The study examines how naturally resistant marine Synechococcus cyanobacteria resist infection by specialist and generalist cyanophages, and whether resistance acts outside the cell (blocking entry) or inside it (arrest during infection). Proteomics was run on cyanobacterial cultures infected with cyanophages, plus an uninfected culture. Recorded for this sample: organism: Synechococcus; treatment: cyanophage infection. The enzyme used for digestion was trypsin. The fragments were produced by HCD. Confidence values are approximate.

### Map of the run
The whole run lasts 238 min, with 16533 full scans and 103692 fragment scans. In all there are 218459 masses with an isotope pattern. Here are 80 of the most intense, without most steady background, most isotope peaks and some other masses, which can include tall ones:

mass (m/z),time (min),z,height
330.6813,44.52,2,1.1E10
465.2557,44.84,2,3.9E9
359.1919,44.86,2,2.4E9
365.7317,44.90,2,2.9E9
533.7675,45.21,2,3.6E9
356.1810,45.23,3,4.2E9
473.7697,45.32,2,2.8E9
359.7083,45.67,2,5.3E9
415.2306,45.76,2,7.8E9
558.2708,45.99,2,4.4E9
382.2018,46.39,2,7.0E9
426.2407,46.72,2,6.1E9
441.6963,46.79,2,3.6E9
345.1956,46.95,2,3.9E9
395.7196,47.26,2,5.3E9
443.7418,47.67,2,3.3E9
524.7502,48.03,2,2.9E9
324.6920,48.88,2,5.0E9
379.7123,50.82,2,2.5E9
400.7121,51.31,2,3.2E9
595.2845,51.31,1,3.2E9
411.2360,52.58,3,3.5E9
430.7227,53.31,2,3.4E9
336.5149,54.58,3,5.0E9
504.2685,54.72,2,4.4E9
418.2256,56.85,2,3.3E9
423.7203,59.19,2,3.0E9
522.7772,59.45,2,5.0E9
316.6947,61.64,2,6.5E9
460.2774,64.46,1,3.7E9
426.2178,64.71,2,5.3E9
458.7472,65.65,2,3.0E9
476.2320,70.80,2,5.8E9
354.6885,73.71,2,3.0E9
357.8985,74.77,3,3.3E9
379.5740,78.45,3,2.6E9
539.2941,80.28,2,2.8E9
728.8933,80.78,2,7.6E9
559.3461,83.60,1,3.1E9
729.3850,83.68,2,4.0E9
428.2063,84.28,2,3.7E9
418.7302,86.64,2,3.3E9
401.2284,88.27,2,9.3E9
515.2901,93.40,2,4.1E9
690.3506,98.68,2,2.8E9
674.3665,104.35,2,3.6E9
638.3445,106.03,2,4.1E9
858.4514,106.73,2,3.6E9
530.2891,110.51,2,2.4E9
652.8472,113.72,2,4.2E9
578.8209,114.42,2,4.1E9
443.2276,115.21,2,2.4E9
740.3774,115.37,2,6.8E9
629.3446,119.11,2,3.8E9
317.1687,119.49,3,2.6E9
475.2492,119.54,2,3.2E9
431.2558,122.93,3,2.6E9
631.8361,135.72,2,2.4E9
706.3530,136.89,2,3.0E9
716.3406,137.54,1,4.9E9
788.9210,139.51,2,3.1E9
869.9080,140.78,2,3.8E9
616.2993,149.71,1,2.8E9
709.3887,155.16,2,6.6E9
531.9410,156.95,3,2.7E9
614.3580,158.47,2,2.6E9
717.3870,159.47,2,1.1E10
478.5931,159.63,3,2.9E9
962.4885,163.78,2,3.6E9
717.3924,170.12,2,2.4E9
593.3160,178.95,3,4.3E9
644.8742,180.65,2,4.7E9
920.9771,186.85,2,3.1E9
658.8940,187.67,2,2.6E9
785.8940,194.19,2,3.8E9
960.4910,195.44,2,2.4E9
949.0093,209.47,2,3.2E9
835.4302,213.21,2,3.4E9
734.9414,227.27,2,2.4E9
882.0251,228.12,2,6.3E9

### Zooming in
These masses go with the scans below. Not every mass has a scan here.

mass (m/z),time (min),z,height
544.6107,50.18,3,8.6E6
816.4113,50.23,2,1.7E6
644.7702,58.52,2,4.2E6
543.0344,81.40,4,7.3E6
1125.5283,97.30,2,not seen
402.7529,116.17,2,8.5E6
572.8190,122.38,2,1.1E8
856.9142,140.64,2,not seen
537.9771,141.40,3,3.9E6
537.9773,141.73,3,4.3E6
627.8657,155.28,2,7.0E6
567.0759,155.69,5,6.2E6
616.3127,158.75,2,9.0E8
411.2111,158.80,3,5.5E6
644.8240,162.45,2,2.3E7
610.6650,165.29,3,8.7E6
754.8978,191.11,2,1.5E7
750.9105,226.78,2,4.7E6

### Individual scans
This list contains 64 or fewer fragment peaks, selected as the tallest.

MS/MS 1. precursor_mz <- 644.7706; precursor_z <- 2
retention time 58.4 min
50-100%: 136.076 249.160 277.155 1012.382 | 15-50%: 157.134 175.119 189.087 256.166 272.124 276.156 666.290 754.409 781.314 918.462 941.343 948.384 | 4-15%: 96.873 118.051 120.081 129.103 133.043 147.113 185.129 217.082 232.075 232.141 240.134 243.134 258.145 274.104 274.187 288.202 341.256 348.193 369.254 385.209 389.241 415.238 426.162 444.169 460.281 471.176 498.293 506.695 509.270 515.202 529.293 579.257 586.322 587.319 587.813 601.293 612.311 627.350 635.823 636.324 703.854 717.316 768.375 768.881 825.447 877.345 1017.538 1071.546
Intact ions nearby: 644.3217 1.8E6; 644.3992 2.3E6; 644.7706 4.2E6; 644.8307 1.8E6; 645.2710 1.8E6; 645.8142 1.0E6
Putative peptide: YLAC[+57.0215]DSEM[+15.9949]QR
Probability: 99%
Matched peaks:
133.043  immonium C(cam)
136.076  immonium Y
157.134  internal LA-CO
175.119  y(1)
185.129  internal LA
189.087  internal SE-CO
217.082  internal SE
232.075  internal AC[+57.0215]
249.160  a(2)
277.155  b(2)
348.193  b(3)
471.176  y(7)++
506.695  y(8)++
579.257  y(4)
666.290  y(5)
717.316  y(6)-CH4SO
781.314  y(6)
877.345  y(7)-CH4SO
941.343  y(7)
948.384  y(8)-CH4SO
1012.382  y(8)

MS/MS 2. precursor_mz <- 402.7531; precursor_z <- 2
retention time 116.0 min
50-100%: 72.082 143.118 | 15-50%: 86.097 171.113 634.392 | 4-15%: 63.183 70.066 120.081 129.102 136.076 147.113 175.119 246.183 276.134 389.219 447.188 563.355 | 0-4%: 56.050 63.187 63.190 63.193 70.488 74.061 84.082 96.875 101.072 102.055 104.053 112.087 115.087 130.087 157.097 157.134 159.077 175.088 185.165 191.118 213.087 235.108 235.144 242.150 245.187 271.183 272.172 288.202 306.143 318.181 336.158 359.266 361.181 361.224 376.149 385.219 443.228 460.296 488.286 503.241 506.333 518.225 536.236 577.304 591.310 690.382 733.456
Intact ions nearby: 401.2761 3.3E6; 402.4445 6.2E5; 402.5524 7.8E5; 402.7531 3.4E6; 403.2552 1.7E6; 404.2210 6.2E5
Putative peptide: AVAGFLVK
Probability: 99%
Matched peaks:
72.082  immonium V
84.082  immonium K-NH3
86.097  immonium L/I
120.081  immonium F
129.102  y(1)-H2O
130.087  y(1)-NH3
143.118  a(2)
147.113  y(1)
171.113  b(2)
242.150  b(3)
246.183  y(2)
276.134  internal AGF
318.181  internal GFL
359.266  y(3)
389.219  internal AGFL
506.333  y(4)
563.355  y(5)
634.392  y(6)
733.456  y(7)

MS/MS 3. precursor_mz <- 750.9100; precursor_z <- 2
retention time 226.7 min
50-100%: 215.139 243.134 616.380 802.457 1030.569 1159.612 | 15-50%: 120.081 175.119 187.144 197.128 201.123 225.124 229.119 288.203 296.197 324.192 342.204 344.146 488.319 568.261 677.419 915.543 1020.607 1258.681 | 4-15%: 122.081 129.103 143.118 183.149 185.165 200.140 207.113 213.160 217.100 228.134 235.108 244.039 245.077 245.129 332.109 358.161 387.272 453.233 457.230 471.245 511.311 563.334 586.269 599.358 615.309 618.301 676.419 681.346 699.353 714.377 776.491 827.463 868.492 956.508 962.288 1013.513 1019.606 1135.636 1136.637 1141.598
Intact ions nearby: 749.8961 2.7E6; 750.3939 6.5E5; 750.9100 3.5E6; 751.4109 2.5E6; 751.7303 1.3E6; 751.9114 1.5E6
Putative peptide: ELVEDLWQTVLR
Probability: 99%
Matched peaks:
175.119  y(1)
185.165  internal LV-CO
201.123  internal TV
213.160  internal LV
215.139  a(2)
225.124  b(2)-H2O
229.119  internal VE
243.134  b(2)
245.077  internal ED
288.203  y(2)
324.192  b(3)-H2O
342.204  b(3)
344.146  internal VED
358.161  internal EDL
387.272  y(3)
453.233  b(4)-H2O
457.230  internal LVED
471.245  b(4)
488.319  y(4)
568.261  b(5)-H2O
586.269  b(5)
599.358  y(5)-NH3
616.380  y(5)
681.346  b(6)-H2O
699.353  b(6)
802.457  y(6)
915.543  y(7)
1030.569  y(8)
1141.598  y(9)-H2O
1159.612  y(9)
1258.681  y(10)

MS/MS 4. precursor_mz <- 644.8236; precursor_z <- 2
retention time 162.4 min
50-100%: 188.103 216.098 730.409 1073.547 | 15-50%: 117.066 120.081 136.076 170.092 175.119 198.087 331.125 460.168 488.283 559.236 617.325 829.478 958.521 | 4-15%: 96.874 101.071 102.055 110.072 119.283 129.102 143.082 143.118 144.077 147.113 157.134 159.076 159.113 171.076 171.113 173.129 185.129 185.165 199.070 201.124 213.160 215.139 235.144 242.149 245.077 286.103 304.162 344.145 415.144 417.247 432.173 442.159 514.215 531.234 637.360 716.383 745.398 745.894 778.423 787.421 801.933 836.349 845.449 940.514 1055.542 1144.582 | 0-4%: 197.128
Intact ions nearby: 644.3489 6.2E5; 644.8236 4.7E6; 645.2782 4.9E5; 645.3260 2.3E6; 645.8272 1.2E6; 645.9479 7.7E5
Putative peptide: [+57.0215]-SADEVIEALER
Probability: 80%
Matched peaks:
102.055  immonium E
117.066  a(1)
157.134  internal AL-CO
175.119  y(1)
185.129  internal AL
185.165  internal VI-CO
188.103  a(2)
198.087  b(2)-H2O
213.160  internal VI
216.098  b(2)
245.077  internal DE
304.162  y(2)
331.125  b(3)
344.145  internal DEV
417.247  y(3)
432.173  a(4)
442.159  b(4)-H2O
460.168  b(4)
488.283  y(4)
559.236  b(5)
617.325  y(5)
730.409  y(6)
829.478  y(7)
940.514  y(8)-H2O
958.521  y(8)
1055.542  y(9)-H2O
1073.547  y(9)
1144.582  y(10)

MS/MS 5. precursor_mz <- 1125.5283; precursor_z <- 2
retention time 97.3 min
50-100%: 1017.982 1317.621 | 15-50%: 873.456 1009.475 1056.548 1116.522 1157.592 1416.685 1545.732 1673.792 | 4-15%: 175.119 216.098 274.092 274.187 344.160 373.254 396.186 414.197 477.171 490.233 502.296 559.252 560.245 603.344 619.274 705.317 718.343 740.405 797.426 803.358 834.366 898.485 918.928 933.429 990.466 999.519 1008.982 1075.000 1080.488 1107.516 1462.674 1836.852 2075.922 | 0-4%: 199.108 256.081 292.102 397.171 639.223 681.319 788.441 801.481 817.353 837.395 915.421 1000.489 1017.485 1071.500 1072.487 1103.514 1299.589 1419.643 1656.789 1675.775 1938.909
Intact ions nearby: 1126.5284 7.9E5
Putative peptide: TNPTYQEVC[+57.0215]TGTTGHTEVVR
Probability: 99%
Matched peaks:
175.119  y(1)
199.108  internal PT
216.098  b(2)
274.187  y(2)
373.254  y(3)
396.186  b(4)-H2O
397.171  b(4)-NH3
414.197  b(4)
490.233  internal PTYQ
502.296  y(4)
559.252  b(5)-H2O
603.344  y(5)
619.274  internal PTYQE
705.317  b(6)
718.343  internal PTYQEV
740.405  y(6)
797.426  y(7)
834.366  b(7)
837.395  y(15)++
898.485  y(8)
915.421  b(8)-H2O
918.928  y(16)++
933.429  b(8)
999.519  y(9)
1008.982  y(18)-H2O++
1009.475  y(18)-NH3++
1017.982  y(18)++
1056.548  y(10)
1075.000  y(19)++
1116.522  parent-H2O++
1157.592  y(11)
1317.621  y(12)
1416.685  y(13)
1545.732  y(14)
1673.792  y(15)
1836.852  y(16)
2075.922  b(19)

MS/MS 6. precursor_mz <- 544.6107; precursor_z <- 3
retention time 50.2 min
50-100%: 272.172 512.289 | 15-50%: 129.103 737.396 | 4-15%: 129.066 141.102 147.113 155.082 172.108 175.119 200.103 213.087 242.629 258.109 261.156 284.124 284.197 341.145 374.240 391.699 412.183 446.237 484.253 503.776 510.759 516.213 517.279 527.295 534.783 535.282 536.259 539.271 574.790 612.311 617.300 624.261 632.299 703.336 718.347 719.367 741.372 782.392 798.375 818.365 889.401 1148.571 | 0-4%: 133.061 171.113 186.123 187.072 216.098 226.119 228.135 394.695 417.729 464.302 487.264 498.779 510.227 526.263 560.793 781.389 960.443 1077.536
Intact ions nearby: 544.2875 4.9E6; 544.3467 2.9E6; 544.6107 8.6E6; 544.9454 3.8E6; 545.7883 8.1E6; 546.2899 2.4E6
Putative peptide: KVVHSDAPGEGAPDPR
Probability: 99%
Matched peaks:
175.119  y(1)
226.119  internal APG
242.629  y(4)++
258.109  internal EGA
272.172  y(2)
284.124  internal DAP
341.145  internal DAPG
412.183  internal PGEGA
417.729  b(8)++
446.237  b(9)++
464.302  b(4)
484.253  y(4)
510.759  b(10)++
539.271  b(11)++
574.790  b(12)++
612.311  y(6)
737.396  b(7)
798.375  y(8)
1077.536  b(11)
1148.571  b(12)

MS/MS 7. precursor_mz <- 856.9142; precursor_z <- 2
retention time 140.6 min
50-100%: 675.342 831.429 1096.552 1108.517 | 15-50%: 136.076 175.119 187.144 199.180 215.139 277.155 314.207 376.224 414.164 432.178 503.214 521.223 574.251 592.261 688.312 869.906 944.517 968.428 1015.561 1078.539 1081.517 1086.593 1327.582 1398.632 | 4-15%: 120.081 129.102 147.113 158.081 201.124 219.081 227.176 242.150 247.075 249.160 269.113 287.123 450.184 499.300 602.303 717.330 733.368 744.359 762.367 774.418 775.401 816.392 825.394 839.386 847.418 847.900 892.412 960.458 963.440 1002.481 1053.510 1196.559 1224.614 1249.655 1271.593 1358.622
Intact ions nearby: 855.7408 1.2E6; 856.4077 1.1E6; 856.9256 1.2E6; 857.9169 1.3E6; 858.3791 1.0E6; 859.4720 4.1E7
Putative peptide: MDVGLGHWVDGGQQGR at M+1
Probability: 80%
Matched peaks:
175.119  y(1)
219.081  a(2)
247.075  b(2)
602.303  y(6)
717.330  y(7)
733.368  y(14)++
816.392  y(8)
1002.481  y(9)
1196.559  y(11)

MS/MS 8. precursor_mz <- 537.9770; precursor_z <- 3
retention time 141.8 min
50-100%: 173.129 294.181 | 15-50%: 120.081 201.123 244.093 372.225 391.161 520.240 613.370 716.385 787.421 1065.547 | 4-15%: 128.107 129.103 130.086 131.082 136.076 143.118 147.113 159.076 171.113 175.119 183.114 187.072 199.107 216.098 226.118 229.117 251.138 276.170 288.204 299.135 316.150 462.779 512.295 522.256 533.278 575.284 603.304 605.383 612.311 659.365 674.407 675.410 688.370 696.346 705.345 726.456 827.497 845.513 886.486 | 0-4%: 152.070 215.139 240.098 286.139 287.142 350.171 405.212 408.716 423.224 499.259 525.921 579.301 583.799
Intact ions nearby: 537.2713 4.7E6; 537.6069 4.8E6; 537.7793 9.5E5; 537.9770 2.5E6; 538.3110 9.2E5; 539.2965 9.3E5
Putative peptide: M[+15.9949]KLEGLPTLGAIPQK
Probability: 99%
Matched peaks:
129.103  y(1)-H2O
130.086  y(1)-NH3
147.113  y(1)
372.225  y(3)
462.779  y(9)++
575.284  b(5)
613.370  y(6)
688.370  b(6)
726.456  y(7)
827.497  y(8)
886.486  b(8)

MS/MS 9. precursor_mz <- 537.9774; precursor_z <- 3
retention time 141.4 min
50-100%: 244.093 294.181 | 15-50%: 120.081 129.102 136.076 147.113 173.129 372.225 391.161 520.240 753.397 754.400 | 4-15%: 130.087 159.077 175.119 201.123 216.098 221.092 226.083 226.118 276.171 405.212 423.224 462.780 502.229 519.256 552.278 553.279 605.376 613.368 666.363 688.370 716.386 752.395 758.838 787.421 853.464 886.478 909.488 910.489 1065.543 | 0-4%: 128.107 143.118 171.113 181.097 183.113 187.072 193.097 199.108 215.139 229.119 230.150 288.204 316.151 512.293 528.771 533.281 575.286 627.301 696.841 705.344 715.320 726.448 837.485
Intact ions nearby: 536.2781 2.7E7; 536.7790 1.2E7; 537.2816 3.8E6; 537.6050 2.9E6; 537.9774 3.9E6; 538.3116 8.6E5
The same precursor as scan 8 and at about the same time. The peaks in common include scan 8's b(5), b(6), b(8), y(1), y(3), y(6), y(7) and y(9)++.
Putative peptide: M[+15.9949]KLEGLPTLGAIPQK
Probability: 90%
Matched peaks:
129.102  y(1)-H2O
130.087  y(1)-NH3
147.113  y(1)
372.225  y(3)
462.780  y(9)++
575.286  b(5)
613.368  y(6)
688.370  b(6)
726.448  y(7)
886.478  b(8)

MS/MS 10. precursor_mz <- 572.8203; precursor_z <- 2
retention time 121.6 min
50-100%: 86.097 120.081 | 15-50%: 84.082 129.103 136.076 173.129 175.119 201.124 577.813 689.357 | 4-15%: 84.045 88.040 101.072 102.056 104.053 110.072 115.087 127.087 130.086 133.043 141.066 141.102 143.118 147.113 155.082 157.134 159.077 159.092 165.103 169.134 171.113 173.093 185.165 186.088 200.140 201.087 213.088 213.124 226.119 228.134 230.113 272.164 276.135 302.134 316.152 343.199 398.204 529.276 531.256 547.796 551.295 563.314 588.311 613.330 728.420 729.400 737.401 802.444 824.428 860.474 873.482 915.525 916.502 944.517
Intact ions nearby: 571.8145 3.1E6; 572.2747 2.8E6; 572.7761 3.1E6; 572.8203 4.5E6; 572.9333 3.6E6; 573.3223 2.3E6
Putative peptide: SLAALTGEVQR
Probability: 99%
Matched peaks:
84.045  immonium E-H2O
86.097  immonium L/I
101.072  immonium Q
102.056  immonium E
173.129  a(2)
175.119  y(1)
201.124  b(2)
272.164  b(3)
343.199  b(4)
588.311  y(5)
689.357  y(6)
802.444  y(7)
873.482  y(8)
944.517  y(9)

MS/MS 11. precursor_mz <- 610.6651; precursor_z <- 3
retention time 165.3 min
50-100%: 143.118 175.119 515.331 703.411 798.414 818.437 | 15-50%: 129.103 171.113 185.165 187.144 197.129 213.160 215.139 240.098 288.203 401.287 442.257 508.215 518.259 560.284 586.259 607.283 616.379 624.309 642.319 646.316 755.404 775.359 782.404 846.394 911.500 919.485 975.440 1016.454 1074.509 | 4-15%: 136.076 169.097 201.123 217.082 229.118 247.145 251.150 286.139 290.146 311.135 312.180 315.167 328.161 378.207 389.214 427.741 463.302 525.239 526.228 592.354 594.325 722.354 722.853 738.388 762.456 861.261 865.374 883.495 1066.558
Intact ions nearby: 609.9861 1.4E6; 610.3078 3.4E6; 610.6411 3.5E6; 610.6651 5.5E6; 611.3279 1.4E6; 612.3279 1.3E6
Putative peptide: LVLHYGDLTDSTNLIR
Probability: 99%
Matched peaks:
136.076  immonium Y
175.119  y(1)
185.165  a(2)
213.160  b(2)
286.139  internal GDL
288.203  y(2)
401.287  y(3)
463.302  b(4)
515.331  y(4)
616.379  y(5)
703.411  y(6)
798.414  b(7)
818.437  y(7)
911.500  b(8)
919.485  y(8)

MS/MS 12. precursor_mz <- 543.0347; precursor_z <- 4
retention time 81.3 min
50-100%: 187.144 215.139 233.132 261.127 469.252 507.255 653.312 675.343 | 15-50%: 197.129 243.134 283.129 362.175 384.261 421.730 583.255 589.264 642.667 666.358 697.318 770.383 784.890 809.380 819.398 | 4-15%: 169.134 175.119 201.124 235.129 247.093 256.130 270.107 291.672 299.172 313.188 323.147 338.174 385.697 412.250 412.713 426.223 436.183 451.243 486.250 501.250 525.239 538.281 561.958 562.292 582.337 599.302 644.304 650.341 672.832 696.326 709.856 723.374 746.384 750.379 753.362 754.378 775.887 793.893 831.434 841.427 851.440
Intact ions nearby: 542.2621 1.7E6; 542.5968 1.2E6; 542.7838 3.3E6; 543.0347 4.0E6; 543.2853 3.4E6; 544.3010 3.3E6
Putative peptide: EILETHNPPKGTPGDLGAGHK at M+1
Probability: 90%
Matched peaks:
215.139  a(2)
235.129  y(5)++
243.134  b(2)
256.130  internal GTP
270.107  internal PGD
291.672  y(6)++
299.172  internal LGAG
323.147  internal GAGH
426.223  y(9)++
469.252  y(5)
507.255  b(9)-H2O++
538.281  parent-H2O++++
561.958  y(17)+++
562.292  y(17)+++ iso1
582.337  y(6)
642.667  y(19)+++
650.341  b(12)-H2O++
666.358  y(14)++
723.374  b(6)
784.890  b(15)-H2O++
793.893  b(15)++
819.398  b(7)-H2O
841.427  b(16)-H2O++
851.440  y(9)

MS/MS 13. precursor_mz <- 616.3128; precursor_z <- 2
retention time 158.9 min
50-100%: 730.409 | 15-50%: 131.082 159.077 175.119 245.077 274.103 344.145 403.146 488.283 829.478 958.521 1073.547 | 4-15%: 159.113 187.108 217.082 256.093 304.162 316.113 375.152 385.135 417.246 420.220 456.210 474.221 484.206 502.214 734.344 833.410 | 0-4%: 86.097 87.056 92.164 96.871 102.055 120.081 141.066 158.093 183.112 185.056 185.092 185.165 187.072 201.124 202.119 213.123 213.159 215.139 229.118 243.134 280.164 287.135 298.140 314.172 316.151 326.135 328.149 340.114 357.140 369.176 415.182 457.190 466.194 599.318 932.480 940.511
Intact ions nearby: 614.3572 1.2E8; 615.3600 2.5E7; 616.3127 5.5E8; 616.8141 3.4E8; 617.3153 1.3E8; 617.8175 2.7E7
Putative peptide: SADEVIEALER
Probability: 99%
Matched peaks:
86.097  immonium L/I
102.055  immonium E
131.082  a(2)
141.066  b(2)-H2O
158.093  y(1)-NH3
159.077  b(2)
175.119  y(1)
185.165  internal VI-CO
187.072  internal AD
201.124  internal EV-CO
213.159  internal VI
215.139  internal IE-CO
217.082  internal DE-CO
229.118  internal EV
243.134  internal IE
245.077  internal DE
256.093  b(3)-H2O
274.103  b(3)
287.135  y(2)-NH3
304.162  y(2)
314.172  internal IEA
316.113  internal ADE
326.135  internal DEV-H2O
344.145  internal DEV
375.152  a(4)
385.135  b(4)-H2O
403.146  b(4)
415.182  internal ADEV
417.246  y(3)
474.221  a(5)
484.206  b(5)-H2O
488.283  y(4)
502.214  b(5)
599.318  y(5)-H2O
730.409  y(6)
829.478  y(7)
940.511  y(8)-H2O
958.521  y(8)
1073.547  y(9)

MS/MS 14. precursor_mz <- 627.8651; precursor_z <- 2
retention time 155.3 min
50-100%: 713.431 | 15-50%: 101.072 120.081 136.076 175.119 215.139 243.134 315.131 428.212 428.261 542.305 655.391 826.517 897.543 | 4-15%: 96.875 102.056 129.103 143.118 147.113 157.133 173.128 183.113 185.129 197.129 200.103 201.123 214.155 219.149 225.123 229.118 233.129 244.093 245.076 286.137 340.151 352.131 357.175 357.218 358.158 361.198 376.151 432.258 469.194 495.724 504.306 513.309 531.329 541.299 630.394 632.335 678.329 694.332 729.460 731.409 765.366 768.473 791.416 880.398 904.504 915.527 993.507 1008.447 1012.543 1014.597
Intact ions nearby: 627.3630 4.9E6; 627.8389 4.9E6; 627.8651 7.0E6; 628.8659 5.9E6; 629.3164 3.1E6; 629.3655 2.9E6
Putative peptide: LDQALPQLLSR at M+1
Probability: 99%
Matched peaks:
101.072  immonium Q
175.119  y(1)
201.123  a(2)
229.118  b(2)
315.131  internal DQA
340.151  b(3)-NH3
357.175  b(3)
357.218  y(6)++
428.212  b(4)
504.306  y(9)-H2O++
513.309  y(9)++
541.299  b(5)
542.305  b(5) iso1
713.431  y(6)
826.517  y(7)
897.543  y(8)

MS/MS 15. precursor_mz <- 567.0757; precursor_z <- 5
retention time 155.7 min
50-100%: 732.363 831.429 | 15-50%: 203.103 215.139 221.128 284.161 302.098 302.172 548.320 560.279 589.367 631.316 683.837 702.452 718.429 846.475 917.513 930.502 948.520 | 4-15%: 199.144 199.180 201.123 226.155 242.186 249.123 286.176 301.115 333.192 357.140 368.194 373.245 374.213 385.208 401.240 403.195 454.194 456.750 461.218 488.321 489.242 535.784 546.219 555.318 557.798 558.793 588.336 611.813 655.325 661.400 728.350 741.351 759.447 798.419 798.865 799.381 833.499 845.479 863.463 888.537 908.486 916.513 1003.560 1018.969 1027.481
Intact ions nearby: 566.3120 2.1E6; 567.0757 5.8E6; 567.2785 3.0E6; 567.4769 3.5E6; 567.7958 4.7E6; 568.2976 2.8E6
Putative peptide: TATFMPKPVFNDN[+0.9840]GSGMHVHQSLWK at M+1
Probability: 60%
Matched peaks:
333.192  y(2)
403.195  b(4)-H2O
611.813  y(10)++
655.325  y(11)++
683.837  y(12)++
741.351  y(13)++
798.419  y(6)
798.865  y(14)++
1018.969  y(18)-NH3++
1027.481  y(18)++

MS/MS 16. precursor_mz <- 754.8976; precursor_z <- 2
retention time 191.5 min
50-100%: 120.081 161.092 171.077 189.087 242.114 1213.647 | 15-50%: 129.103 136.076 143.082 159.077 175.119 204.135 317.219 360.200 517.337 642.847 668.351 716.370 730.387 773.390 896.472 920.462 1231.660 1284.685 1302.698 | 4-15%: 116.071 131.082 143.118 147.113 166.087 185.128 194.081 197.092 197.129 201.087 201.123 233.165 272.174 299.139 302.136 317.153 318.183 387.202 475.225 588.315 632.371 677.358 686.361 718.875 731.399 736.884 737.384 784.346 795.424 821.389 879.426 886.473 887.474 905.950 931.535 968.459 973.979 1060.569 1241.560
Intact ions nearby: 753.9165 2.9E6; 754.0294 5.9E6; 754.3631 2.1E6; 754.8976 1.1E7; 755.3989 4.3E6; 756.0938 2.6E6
Putative peptide: no confident match
A peptide near this m/z would explain some peaks: YSFEQQGVTAEVFGGALDGQR [z=3] - y(1) 175.119, y(3) 360.200, y(4) 475.225, y(7) 716.370, y(8) 773.390, y(9) 920.462

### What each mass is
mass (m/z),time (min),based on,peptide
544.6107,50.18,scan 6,KVVHSDAPGEGAPDPR
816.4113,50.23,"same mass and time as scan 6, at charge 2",KVVHSDAPGEGAPDPR
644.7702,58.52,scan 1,YLAC[+57.0215]DSEM[+15.9949]QR
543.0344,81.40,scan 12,EILETHNPPKGTPGDLGAGHK at M+1
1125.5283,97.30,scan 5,TNPTYQEVC[+57.0215]TGTTGHTEVVR
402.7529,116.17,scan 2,AVAGFLVK
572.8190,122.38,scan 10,SLAALTGEVQR
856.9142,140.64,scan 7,MDVGLGHWVDGGQQGR at M+1 (uncertain)
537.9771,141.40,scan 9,M[+15.9949]KLEGLPTLGAIPQK
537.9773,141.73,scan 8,M[+15.9949]KLEGLPTLGAIPQK
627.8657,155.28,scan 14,LDQALPQLLSR at M+1
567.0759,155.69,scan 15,TATFMPKPVFNDN[+0.9840]GSGMHVHQSLWK at M+1 (uncertain)
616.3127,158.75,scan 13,SADEVIEALER
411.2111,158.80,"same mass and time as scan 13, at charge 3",SADEVIEALER
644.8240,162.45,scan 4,[+57.0215]-SADEVIEALER (uncertain)
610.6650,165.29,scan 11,LVLHYGDLTDSTNLIR
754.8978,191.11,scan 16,unassigned
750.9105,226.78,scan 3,ELVEDLWQTVLR